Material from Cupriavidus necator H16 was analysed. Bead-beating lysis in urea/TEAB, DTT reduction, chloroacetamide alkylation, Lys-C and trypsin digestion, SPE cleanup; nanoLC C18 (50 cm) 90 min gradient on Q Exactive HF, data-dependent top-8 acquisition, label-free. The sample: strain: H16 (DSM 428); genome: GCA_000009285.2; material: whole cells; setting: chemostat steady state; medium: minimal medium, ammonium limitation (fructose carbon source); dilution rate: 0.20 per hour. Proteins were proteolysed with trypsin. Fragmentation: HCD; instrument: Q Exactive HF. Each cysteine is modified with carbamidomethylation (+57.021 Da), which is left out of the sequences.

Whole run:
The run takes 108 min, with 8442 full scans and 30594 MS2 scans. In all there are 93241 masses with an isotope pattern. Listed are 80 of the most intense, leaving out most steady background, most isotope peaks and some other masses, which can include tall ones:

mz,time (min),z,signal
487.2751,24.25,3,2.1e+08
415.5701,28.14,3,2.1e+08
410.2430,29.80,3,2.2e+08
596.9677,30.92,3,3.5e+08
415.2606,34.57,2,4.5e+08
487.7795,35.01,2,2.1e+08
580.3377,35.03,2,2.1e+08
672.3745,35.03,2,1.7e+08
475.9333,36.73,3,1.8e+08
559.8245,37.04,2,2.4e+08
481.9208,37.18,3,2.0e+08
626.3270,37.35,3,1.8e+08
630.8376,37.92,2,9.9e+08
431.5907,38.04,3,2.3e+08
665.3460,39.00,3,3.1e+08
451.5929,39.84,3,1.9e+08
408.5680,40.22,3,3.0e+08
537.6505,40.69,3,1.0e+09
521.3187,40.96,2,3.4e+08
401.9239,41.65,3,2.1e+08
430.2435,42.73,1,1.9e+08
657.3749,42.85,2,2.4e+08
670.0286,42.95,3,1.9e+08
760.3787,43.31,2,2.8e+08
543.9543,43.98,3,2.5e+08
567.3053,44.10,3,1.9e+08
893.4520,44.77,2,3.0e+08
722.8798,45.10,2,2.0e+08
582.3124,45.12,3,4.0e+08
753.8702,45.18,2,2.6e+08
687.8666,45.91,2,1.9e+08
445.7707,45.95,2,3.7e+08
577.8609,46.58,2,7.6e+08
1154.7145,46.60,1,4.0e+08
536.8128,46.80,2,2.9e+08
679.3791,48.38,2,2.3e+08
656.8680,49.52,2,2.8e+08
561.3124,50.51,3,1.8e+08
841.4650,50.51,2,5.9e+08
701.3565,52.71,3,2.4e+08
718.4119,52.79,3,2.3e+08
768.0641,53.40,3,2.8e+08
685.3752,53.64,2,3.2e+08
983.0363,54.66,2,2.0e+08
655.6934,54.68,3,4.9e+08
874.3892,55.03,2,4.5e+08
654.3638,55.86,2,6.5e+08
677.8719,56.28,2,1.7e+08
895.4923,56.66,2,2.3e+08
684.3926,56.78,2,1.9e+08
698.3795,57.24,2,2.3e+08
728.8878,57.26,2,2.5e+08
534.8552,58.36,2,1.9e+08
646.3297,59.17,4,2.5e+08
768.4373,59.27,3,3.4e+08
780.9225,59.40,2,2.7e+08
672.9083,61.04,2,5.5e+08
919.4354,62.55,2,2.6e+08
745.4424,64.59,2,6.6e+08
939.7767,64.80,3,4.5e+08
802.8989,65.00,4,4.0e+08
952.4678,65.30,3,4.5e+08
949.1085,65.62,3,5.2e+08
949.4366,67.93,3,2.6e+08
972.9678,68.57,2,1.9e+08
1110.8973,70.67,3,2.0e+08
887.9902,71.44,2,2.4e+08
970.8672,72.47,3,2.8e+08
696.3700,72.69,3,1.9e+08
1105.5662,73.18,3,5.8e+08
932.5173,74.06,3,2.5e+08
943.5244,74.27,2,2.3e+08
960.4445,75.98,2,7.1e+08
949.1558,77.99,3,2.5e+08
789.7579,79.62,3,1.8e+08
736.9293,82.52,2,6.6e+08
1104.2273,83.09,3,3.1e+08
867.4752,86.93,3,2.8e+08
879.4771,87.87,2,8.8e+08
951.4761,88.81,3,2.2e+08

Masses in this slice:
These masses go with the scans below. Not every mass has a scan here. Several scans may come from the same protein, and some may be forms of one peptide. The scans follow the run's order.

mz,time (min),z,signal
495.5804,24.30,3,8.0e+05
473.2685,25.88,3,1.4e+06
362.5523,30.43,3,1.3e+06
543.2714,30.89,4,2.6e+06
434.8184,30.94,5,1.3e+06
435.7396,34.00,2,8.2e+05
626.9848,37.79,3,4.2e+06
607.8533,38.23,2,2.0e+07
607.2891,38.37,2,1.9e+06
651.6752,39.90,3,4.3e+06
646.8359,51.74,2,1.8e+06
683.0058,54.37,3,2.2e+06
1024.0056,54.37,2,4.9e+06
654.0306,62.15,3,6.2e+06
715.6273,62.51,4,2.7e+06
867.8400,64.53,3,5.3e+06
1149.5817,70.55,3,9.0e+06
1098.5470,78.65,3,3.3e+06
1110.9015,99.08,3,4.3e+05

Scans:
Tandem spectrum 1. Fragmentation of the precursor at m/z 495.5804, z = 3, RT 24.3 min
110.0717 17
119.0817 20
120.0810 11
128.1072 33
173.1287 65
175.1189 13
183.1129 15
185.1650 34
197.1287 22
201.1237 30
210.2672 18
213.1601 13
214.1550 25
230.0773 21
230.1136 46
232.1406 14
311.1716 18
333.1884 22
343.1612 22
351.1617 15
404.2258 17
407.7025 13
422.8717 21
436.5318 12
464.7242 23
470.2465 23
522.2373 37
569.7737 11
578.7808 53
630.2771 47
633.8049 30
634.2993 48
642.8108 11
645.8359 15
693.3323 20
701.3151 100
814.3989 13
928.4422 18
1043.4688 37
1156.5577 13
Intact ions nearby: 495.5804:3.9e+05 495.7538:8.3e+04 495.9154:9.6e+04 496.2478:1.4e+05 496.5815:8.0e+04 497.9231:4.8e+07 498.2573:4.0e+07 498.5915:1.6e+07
Best hit: VTQIDNIACHTGR (prob. 99%)
Explained peaks: 175.1189 y1 | 232.1406 y2 | 333.1884 y3 | 470.2465 y4 | 630.2771 y5 | 701.3151 y6 | 351.1617 y6^2+ | 814.3989 y7 | 407.7025 y7^2+ | 928.4422 y8 | 464.7242 y8^2+ | 1043.4688 y9 | 522.2373 y9^2+ | 1156.5577 y10 | 578.7808 y10^2+ | 642.8108 y11^2+ | 693.3323 y12^2+ | 201.1237 b2 | 569.7737 y10-H2O^2+ | 633.8049 y11-H2O^2+ | 634.2993 y11-NH3^2+ | 183.1129 b2-H2O | 311.1716 b3-H2O | 173.1287 a2 | 230.0773 DN internal | 230.1136 TQ internal | 343.1612 IDN internal | 110.0717 immonium H

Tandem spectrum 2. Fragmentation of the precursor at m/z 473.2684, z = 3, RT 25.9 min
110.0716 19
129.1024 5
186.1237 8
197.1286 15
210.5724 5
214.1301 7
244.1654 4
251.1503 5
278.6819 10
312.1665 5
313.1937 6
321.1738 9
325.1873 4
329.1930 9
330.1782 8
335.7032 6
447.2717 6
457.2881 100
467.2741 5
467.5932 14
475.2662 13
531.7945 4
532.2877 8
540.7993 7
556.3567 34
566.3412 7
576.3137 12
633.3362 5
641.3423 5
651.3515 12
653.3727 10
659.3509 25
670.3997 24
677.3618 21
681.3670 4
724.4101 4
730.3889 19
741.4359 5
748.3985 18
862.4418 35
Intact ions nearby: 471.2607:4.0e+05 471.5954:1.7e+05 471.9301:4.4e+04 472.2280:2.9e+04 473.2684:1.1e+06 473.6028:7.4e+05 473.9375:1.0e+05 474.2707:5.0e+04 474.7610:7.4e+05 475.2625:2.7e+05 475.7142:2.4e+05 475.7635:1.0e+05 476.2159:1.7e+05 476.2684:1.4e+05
Best hit: (pyro)-QIIHTTANVGRPK (prob. 99%)
Explained peaks: 244.1654 y2 | 457.2881 y4 | 556.3567 y5 | 278.6819 y5^2+ | 670.3997 y6 | 335.7032 y6^2+ | 741.4359 y7 | 540.7993 y10^2+ | 475.2662 b4 | 576.3137 b5 | 677.3618 b6 | 748.3985 b7 | 862.4418 b8 | 129.1024 y1-H2O | 653.3727 y6-NH3 | 724.4101 y7-NH3 | 531.7945 y10-H2O^2+ | 532.2877 y10-NH3^2+ | 659.3509 b6-H2O | 330.1782 b6-H2O^2+ | 730.3889 b7-H2O | 197.1286 a2 | 447.2717 a4 | 467.5932 p-NH3^3+ | 214.1301 GR internal | 251.1503 IH internal | 110.0716 immonium H

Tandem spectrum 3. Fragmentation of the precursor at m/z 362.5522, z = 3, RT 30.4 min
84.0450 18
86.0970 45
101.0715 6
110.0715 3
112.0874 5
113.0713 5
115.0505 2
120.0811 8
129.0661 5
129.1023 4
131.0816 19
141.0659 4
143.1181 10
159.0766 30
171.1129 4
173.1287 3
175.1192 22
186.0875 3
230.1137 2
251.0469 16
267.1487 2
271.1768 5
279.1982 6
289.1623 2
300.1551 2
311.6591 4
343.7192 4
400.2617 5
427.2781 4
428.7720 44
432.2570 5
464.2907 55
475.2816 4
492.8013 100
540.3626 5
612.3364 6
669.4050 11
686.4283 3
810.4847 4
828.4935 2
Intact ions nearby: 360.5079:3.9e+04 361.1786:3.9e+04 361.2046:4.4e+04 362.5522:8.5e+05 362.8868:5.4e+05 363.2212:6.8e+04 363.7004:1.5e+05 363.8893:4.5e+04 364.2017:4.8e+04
Best hit: TGAGIELLRR (prob. 99%)
Explained peaks: 175.1192 y1 | 279.1982 y4^2+ | 686.4283 y5 | 343.7192 y5^2+ | 400.2617 y6^2+ | 428.7720 y7^2+ | 464.2907 y8^2+ | 492.8013 y9^2+ | 159.0766 b2 | 230.1137 b3 | 427.2781 y3-NH3 | 540.3626 y4-NH3 | 669.4050 y5-NH3 | 141.0659 b2-H2O | 131.0816 a2 | 101.0715 GA-CO internal | 129.0661 GA internal | 143.1181 GI-CO internal | 171.1129 GI internal | 186.0875 GAG internal | 300.1551 GIE internal | 84.0450 immonium E-H2O | 86.0970 immonium L/I | 112.0874 immonium R-NH3

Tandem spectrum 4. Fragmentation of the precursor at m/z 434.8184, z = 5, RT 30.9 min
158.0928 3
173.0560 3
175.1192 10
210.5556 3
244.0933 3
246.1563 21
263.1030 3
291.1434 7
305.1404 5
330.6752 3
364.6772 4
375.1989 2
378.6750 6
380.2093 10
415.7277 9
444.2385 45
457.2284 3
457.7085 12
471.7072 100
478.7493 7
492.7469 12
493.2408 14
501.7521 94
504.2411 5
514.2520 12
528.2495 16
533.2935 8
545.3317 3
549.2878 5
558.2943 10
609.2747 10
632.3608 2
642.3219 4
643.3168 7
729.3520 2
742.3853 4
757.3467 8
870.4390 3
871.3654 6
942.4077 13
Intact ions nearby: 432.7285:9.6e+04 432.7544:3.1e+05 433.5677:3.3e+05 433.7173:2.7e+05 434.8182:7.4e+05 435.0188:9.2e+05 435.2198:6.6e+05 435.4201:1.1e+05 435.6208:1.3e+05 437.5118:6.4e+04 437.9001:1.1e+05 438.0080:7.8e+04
Best hit: ADREHFDALLN(deam)GAVREEAR (prob. 99%)
Explained peaks: 175.1192 y1 | 246.1563 y2 | 375.1989 y3 | 504.2411 y4 | 330.6752 y5^2+ | 380.2093 y6^2+ | 415.7277 y7^2+ | 444.2385 y8^2+ | 501.7521 y9^2+ | 558.2943 y10^2+ | 609.2747 b5 | 305.1404 b5^2+ | 378.6750 b6^2+ | 871.3654 b7 | 942.4077 b8 | 471.7072 b8^2+ | 528.2495 b9^2+ | 158.0928 y1-NH3 | 643.3168 y5-NH3 | 742.3853 y6-NH3 | 870.4390 y8-NH3 | 492.7469 y9-H2O^2+ | 493.2408 y9-NH3^2+ | 549.2878 y10-H2O^2+ | 173.0560 N(deam)G internal | 244.0933 N(deam)GA internal | 263.1030 FD internal

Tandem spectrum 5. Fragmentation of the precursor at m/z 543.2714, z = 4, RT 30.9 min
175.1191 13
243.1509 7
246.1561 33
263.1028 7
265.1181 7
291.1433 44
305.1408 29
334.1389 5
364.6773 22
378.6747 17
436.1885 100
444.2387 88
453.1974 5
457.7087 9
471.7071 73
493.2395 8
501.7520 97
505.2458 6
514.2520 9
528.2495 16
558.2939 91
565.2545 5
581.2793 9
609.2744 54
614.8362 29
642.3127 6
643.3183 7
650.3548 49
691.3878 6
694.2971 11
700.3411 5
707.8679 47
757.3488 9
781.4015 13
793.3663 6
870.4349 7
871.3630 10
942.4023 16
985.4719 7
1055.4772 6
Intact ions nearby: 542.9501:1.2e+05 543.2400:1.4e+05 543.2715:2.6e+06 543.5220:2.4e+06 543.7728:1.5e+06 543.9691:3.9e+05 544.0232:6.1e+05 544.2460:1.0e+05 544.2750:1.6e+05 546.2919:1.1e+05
The same neutral mass as scan 4, in a different charge state and at about the same time. The peaks in common include that scan's b8, b8^2+, b9^2+, y1, y2, y8^2+, y9^2+ and y10^2+.
Best hit: ADREHFDALLN(deam)GAVREEAR (prob. 99%)
Explained peaks: 175.1191 y1 | 246.1561 y2 | 444.2387 y8^2+ | 501.7520 y9^2+ | 558.2939 y10^2+ | 614.8362 y11^2+ | 650.3548 y12^2+ | 707.8679 y13^2+ | 781.4015 y14^2+ | 700.3411 y18^3+ | 609.2744 b5 | 305.1408 b5^2+ | 378.6747 b6^2+ | 871.3630 b7 | 436.1885 b7^2+ | 942.4023 b8 | 471.7071 b8^2+ | 528.2495 b9^2+ | 643.3183 y5-NH3 | 870.4349 y8-NH3 | 985.4719 y9-NH3 | 493.2395 y9-NH3^2+ | 581.2793 a5 | 263.1028 FD internal | 334.1389 FDA internal

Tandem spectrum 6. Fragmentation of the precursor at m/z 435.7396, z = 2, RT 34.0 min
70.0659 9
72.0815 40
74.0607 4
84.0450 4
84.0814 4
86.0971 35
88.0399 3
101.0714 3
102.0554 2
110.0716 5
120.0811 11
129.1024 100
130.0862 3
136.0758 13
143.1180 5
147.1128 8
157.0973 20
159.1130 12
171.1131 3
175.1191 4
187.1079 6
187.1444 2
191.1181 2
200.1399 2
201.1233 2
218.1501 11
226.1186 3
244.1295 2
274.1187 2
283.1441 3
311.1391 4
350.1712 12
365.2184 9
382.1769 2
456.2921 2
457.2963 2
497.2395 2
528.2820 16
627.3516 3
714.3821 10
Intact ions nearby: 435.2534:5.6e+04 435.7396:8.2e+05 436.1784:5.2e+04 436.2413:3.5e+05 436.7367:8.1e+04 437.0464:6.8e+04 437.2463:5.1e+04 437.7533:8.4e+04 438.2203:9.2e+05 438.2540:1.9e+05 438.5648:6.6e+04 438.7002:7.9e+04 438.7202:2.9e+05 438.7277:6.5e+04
Best hit: GVSVYFAK (prob. 99%)
Explained peaks: 147.1128 y1 | 218.1501 y2 | 365.2184 y3 | 528.2820 y4 | 627.3516 y5 | 714.3821 y6 | 157.0973 b2 | 244.1295 b3 | 130.0862 y1-NH3 | 200.1399 y2-H2O | 201.1233 y2-NH3 | 226.1186 b3-H2O | 129.1024 a2 | 159.1130 VS-CO internal | 187.1079 VS internal | 283.1441 YF-CO internal | 311.1391 YF internal | 350.1712 SVY internal | 382.1769 YFA internal | 497.2395 SVYF internal | 72.0815 immonium V | 84.0814 immonium K-NH3 | 120.0811 immonium F | 136.0758 immonium Y

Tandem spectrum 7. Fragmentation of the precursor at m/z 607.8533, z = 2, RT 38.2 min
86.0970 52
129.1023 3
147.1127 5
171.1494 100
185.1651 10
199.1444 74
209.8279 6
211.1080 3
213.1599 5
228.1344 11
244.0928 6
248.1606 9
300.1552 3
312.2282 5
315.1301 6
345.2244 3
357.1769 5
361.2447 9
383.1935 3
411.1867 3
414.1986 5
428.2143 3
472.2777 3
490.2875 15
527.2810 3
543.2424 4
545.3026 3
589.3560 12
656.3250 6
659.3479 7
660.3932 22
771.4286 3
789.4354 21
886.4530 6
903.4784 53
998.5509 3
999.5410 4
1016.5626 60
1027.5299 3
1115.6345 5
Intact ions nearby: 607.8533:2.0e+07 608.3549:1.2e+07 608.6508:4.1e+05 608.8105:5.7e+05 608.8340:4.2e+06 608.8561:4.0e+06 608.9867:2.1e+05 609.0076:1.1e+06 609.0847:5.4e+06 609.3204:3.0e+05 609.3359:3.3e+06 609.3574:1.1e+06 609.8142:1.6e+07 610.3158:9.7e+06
Best hit: VVINEAVELTK (prob. 99%)
Explained peaks: 147.1127 y1 | 248.1606 y2 | 361.2447 y3 | 490.2875 y4 | 589.3560 y5 | 660.3932 y6 | 789.4354 y7 | 903.4784 y8 | 1016.5626 y9 | 1115.6345 y10 | 199.1444 b2 | 312.2282 b3 | 129.1023 y1-H2O | 472.2777 y4-H2O | 771.4286 y7-H2O | 886.4530 y8-NH3 | 998.5509 y9-H2O | 999.5410 y9-NH3 | 171.1494 a2 | 185.1651 VI-CO internal | 213.1599 VI internal | 228.1344 IN internal | 244.0928 NE internal | 300.1552 EAV internal | 315.1301 NEA internal | 357.1769 INE internal | 414.1986 NEAV internal | 428.2143 INEA internal | 86.0970 immonium L/I

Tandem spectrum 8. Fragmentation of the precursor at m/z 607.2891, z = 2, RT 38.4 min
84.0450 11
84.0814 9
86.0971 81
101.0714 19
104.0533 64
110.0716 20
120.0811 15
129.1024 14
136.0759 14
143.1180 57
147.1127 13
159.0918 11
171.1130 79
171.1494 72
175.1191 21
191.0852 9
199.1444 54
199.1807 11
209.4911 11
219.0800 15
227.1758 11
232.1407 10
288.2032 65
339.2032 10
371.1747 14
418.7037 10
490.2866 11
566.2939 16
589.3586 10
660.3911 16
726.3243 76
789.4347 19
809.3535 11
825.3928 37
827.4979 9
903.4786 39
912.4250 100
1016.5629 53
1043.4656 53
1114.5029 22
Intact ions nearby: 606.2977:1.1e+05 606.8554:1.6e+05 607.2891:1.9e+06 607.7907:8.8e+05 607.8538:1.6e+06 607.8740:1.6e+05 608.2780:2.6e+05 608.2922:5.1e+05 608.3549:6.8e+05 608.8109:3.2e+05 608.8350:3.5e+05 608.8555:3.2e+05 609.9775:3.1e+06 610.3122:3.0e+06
Best hit: VAMSVCYDLR (prob. 99%)
Explained peaks: 175.1191 y1 | 288.2032 y2 | 566.2939 y4 | 726.3243 y5 | 825.3928 y6 | 912.4250 y7 | 1043.4656 y8 | 1114.5029 y9 | 171.1130 b2 | 371.1747 b4-H2O | 143.1180 a2 | 191.0852 MS-CO internal | 219.0800 MS internal | 86.0971 immonium L/I | 104.0533 immonium M | 136.0759 immonium Y
Looks chimeric with: VVINEAVELTK (2+), giving 147.1127 y1 | 199.1444 b2 | 490.2866 y4 | 589.3586 y5 | 660.3911 y6 | 789.4347 y7 | 903.4786 y8 | 1016.5629 y9

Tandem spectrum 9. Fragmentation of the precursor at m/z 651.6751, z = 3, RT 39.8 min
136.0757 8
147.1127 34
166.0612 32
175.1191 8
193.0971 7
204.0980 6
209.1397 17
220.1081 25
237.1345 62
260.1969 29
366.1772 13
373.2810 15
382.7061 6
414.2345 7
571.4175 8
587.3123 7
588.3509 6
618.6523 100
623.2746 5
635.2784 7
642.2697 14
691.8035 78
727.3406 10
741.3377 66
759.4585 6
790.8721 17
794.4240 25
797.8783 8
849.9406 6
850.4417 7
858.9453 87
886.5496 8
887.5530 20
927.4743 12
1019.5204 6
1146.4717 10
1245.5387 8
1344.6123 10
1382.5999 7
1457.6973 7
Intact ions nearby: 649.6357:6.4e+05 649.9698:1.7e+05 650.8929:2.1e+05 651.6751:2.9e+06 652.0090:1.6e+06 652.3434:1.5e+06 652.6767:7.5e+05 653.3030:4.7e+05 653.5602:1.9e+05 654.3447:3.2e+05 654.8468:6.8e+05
Best hit: VHEIRLDCDEDVVLLK (prob. 75%); alternatively VHELRLDCDEDVVLLK (prob. 25%)
The I/L forms fit the peaks equally well.
Explained peaks, taking the likeliest candidate: 147.1127 y1 | 260.1969 y2 | 373.2810 y3 | 571.4175 y5 | 794.4240 y13^2+ | 858.9453 y14^2+ | 927.4743 y15^2+ | 618.6523 y15^3+ | 237.1345 b2 | 366.1772 b3 | 1382.5999 b11 | 691.8035 b11^2+ | 741.3377 b12^2+ | 790.8721 b13^2+ | 849.9406 y14-H2O^2+ | 209.1397 a2 | 850.4417 y14-H2O^2+ M+1

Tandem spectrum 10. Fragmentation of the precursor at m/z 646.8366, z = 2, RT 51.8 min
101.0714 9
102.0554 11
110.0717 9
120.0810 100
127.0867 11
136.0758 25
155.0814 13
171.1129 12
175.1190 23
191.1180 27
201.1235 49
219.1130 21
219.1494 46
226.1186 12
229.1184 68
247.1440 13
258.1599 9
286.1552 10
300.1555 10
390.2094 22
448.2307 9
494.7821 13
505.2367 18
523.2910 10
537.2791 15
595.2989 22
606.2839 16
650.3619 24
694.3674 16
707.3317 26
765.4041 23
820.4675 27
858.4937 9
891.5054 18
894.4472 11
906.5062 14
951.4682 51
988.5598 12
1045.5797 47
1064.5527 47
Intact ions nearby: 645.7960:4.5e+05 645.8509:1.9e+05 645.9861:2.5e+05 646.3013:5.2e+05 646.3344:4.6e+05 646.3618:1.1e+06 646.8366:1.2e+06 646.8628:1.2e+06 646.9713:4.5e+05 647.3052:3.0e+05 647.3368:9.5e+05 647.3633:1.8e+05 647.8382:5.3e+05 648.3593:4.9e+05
Best hit: VELGEAVFWSR (prob. 99%)
Explained peaks: 175.1190 y1 | 448.2307 y3 | 595.2989 y4 | 694.3674 y5 | 765.4041 y6 | 894.4472 y7 | 951.4682 y8 | 1064.5527 y9 | 229.1184 b2 | 201.1235 a2 | 171.1129 LG internal | 219.1494 VF-CO internal | 247.1440 VF internal | 300.1555 ELG internal | 102.0554 immonium E | 120.0810 immonium F

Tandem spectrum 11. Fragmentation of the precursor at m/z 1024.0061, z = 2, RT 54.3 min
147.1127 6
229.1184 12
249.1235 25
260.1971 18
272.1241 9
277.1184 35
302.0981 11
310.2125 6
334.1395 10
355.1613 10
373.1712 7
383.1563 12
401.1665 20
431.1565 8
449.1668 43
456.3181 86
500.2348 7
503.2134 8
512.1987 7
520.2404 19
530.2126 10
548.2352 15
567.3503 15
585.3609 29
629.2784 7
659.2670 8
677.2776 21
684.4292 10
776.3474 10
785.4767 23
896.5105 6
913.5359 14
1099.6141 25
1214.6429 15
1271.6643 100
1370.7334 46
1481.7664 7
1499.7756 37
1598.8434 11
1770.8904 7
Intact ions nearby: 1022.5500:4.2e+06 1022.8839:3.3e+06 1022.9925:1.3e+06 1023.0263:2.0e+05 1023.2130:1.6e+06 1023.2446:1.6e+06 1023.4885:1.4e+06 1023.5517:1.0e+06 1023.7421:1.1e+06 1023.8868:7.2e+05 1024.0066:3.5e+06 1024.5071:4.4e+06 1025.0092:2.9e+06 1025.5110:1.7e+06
Best hit: FEGDVEVGDWQTVEPVLK (prob. 99%)
Explained peaks: 147.1127 y1 | 260.1971 y2 | 456.3181 y4 | 585.3609 y5 | 684.4292 y6 | 785.4767 y7 | 913.5359 y8 | 1099.6141 y9 | 1214.6429 y10 | 1271.6643 y11 | 1370.7334 y12 | 1499.7756 y13 | 1598.8434 y14 | 1770.8904 y16 | 277.1184 b2 | 334.1395 b3 | 449.1668 b4 | 548.2352 b5 | 677.2776 b6 | 776.3474 b7 | 567.3503 y5-H2O | 896.5105 y8-NH3 | 1481.7664 y13-H2O | 431.1565 b4-H2O | 659.2670 b6-H2O | 249.1235 a2 | 520.2404 a5 | 229.1184 VE internal | 272.1241 GDV internal | 302.0981 EGD internal | 310.2125 PVL internal | 401.1665 EGDV internal

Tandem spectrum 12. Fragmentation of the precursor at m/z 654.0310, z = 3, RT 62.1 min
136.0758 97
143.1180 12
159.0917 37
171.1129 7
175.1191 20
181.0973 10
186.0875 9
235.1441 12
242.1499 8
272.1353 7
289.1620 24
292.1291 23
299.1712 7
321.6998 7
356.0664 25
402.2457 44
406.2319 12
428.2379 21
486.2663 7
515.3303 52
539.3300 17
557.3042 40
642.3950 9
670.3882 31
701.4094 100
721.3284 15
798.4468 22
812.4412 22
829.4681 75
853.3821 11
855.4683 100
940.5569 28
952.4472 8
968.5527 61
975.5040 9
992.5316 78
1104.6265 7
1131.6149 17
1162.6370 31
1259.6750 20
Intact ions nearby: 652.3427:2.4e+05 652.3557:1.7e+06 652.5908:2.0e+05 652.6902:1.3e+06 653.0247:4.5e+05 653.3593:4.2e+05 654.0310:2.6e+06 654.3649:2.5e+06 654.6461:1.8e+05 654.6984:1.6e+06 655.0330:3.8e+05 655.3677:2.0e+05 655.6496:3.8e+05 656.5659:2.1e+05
Best hit: SRELALQGLYQWLLNR (prob. 99%)
Explained peaks: 175.1191 y1 | 289.1620 y2 | 402.2457 y3 | 515.3303 y4 | 701.4094 y5 | 829.4681 y6 | 992.5316 y7 | 1162.6370 y9 | 486.2663 b4 | 557.3042 b5 | 670.3882 b6 | 798.4468 b7 | 855.4683 b8 | 428.2379 b8^2+ | 968.5527 b9 | 1131.6149 b10 | 1259.6750 b11 | 272.1353 y2-NH3 | 812.4412 y6-NH3 | 975.5040 y7-NH3 | 642.3950 a6 | 940.5569 a9 | 143.1180 GL-CO internal | 171.1129 GL internal | 186.0875 QG internal | 242.1499 LQ internal | 292.1291 YQ internal | 299.1712 LQG internal | 136.0758 immonium Y | 159.0917 immonium W

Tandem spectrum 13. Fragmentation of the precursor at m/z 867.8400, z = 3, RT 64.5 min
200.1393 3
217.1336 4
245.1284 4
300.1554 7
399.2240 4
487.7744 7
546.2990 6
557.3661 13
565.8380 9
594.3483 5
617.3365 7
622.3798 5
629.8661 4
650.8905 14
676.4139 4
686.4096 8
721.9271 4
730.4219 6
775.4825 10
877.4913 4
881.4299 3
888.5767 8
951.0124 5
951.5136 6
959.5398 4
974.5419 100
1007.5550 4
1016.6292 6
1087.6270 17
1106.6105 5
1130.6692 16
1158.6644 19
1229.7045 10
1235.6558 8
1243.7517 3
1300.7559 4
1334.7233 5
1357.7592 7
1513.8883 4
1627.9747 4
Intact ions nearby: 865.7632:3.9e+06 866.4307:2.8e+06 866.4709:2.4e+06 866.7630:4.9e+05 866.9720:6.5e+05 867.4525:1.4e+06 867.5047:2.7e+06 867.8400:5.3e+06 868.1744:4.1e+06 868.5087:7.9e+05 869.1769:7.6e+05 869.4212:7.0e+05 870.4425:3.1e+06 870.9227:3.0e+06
Best hit: LLAGHALVIGAGGLGAAALPFLASAGVGR at M+1 (prob. 99%)
Explained peaks: 546.2990 y6 | 617.3365 y7 | 730.4219 y8 | 877.4913 y9 | 974.5419 y10 | 487.7744 y10^2+ | 1087.6270 y11 | 1158.6644 y12 | 1229.7045 y13 | 1357.7592 y15 | 676.4139 b7 | 775.4825 b8 | 1016.6292 b11 | 1130.6692 b13 | 565.8380 b13^2+ | 1243.7517 b14 | 622.3798 b14^2+ | 650.8905 b15^2+ | 686.4096 b16^2+ | 721.9271 b17^2+ | 1513.8883 b18 | 1300.7559 p^2+ | 217.1336 PF-CO internal | 245.1284 PF internal

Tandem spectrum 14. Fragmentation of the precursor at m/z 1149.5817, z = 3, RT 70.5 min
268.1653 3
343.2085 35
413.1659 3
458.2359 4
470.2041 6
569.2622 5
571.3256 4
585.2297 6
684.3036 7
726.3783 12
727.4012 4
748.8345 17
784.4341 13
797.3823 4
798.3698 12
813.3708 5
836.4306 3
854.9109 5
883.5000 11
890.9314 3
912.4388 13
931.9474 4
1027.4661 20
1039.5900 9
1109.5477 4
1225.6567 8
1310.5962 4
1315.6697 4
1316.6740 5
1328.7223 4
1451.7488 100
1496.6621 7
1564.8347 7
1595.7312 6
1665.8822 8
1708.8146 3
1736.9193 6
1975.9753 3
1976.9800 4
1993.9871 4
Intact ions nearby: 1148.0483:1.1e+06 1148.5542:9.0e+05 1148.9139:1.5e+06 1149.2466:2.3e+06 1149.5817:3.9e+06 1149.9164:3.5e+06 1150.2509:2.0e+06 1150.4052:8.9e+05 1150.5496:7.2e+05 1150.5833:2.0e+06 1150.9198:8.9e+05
Best hit: TWGHSMLVDPWGEVLATLPEGEGVVGGVIDPAR at M+2 (prob. 99%)
Explained peaks: 343.2085 y3 | 458.2359 y4 | 571.3256 y5 | 784.4341 y8 | 883.5000 y9 | 1039.5900 y11 | 1225.6567 y13 | 1451.7488 y15 | 726.3783 y15^2+ | 1564.8347 y16 | 1665.8822 y17 | 1736.9193 y18 | 1316.6740 y26^2+ | 813.3708 b7 | 912.4388 b8 | 1027.4661 b9 | 1310.5962 b11 | 1496.6621 b13 | 748.8345 b13^2+ | 1595.7312 b14 | 798.3698 b14^2+ | 1708.8146 b15 | 854.9109 b15^2+ | 1993.9871 b18 | 931.9474 b17-H2O^2+ | 1975.9753 b18-H2O | 413.1659 PEGE internal | 470.2041 PWGE internal | 1976.9800 b18-H2O M+1

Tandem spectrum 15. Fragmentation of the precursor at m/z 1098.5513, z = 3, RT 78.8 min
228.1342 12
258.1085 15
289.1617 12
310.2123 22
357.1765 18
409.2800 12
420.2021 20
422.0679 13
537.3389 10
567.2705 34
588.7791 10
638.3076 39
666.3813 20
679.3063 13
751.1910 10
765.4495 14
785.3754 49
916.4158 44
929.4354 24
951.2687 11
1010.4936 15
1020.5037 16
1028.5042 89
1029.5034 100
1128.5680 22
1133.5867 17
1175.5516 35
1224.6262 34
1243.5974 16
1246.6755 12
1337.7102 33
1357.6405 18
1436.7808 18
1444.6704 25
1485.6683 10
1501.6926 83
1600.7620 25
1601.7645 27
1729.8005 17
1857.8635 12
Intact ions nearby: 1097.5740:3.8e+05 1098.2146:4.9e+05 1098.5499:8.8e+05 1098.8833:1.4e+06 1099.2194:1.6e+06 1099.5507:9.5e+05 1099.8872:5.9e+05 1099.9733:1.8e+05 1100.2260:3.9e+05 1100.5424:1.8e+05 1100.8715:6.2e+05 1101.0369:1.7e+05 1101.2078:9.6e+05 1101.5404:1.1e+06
Best hit: VKWDDN(deam)GLVPVIVQEVGSNDVLMFAFMNR (prob. 85%)
Explained peaks: 289.1617 y2 | 420.2021 y3 | 567.2705 y4 | 638.3076 y5 | 785.3754 y6 | 916.4158 y7 | 1029.5034 y8 | 1128.5680 y9 | 1243.5974 y10 | 1357.6405 y11 | 1444.6704 y12 | 1501.6926 y13 | 1600.7620 y14 | 1729.8005 y15 | 1857.8635 y16 | 929.4354 b8 | 1028.5042 b9 | 1224.6262 b11 | 1337.7102 b12 | 1436.7808 b13 | 1010.4936 b9-H2O | 228.1342 VQ internal | 258.1085 QE internal | 310.2123 LVP internal | 357.1765 VQE internal | 409.2800 LVPV internal | 537.3389 PVIVQ internal | 666.3813 PVIVQE internal | 1601.7645 y14 M+1

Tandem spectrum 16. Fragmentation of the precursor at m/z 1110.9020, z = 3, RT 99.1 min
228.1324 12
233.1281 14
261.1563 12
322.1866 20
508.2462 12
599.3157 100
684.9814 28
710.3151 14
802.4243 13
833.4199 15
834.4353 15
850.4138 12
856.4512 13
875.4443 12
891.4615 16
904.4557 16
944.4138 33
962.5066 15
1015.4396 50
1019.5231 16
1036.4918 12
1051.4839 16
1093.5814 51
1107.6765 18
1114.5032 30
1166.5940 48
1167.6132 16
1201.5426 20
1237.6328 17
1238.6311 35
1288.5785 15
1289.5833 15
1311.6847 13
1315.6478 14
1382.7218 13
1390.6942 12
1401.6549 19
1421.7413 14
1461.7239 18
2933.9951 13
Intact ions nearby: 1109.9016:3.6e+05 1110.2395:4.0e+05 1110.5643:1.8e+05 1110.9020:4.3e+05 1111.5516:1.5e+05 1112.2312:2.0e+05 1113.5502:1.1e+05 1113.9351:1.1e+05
Best hit: LSAQ(deam)GIDTLLMVGIASTGVVLSSVAYASDADFR at M+2 (prob. 65%); alternatively LSAQGIDTLLMVGIASTGVVLSSVAYASDADFR at M+3 (prob. 25%)
The extra dalton could be deamidation or an isotope peak.
Explained peaks, taking the likeliest candidate: 322.1866 y2 | 508.2462 y4 | 710.3151 y6 | 944.4138 y8 | 1015.4396 y9 | 1114.5032 y10 | 1201.5426 y11 | 1288.5785 y12 | 1401.6549 y13 | 1289.5833 y12 M+1

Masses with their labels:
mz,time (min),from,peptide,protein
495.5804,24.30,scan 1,VTQIDNIACHTGR,hisI
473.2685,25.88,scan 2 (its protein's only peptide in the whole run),(pyro)-QIIHTTANVGRPK,thiF (rests on one peptide)
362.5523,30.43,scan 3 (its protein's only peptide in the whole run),TGAGIELLRR,mnmE (rests on one peptide)
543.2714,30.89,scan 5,ADREHFDALLN(deam)GAVREEAR,nusB
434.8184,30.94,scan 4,ADREHFDALLN(deam)GAVREEAR,nusB
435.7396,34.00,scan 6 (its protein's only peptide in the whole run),GVSVYFAK,Amidase related to nicotinamidase (Q0K3K4) (rests on one peptide)
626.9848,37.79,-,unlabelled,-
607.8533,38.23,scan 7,VVINEAVELTK,nusB
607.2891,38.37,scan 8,VAMSVCYDLR,nit
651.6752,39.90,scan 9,VHEIRLDCDEDVVLLK (I or L uncertain),hisI
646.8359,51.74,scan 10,VELGEAVFWSR,hisI
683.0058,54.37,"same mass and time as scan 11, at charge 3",FEGDVEVGDWQTVEPVLK,hisI
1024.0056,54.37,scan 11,FEGDVEVGDWQTVEPVLK,hisI
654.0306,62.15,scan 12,SRELALQGLYQWLLNR,nusB
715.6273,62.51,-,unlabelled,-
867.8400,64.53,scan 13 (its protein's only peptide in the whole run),LLAGHALVIGAGGLGAAALPFLASAGVGR at M+1,thiF (rests on one peptide)
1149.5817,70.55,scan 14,TWGHSMLVDPWGEVLATLPEGEGVVGGVIDPAR at M+2,nit
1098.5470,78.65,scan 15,VKWDDN(deam)GLVPVIVQEVGSNDVLMFAFMNR,hisI
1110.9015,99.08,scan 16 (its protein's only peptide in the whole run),LSAQ(deam)GIDTLLMVGIASTGVVLSSVAYASDADFR at M+2 (uncertain),Amidase related to nicotinamidase (Q0K3K4) (rests on one peptide)

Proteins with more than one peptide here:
- Scans 1, 9, 10, 11 and 15: 5 peptides of Phosphoribosyl-AMP cyclohydrolase (hisI, Q0K694). These scans cover residues 9-37, 44-54, 72-100 and 108-125 of its 134 residues.
- Scans 2 and 13: 2 peptides of Molybdopterin-synthase adenylyltransferase (thiF, Q0KEU0). These scans cover residues 31-59 and 76-88 of its 254 residues.
- Scans 4, 5, 7 and 12: 3 peptides of Transcription antitermination protein NusB (nusB, Q0K7T8). These scans cover residues 38-53, 72-90 and 131-141 of its 172 residues.
- Scans 6 and 16: 2 peptides of Amidase related to nicotinamidase (H16_B0623, Q0K3K4). These scans cover residues 52-59 and 120-152 of its 193 residues.
- Scans 8 and 14: 2 peptides of Carbon-nitrogen hydrolase family protein (nit, Q0KCK5). These scans cover residues 157-166 and 228-260 of its 276 residues.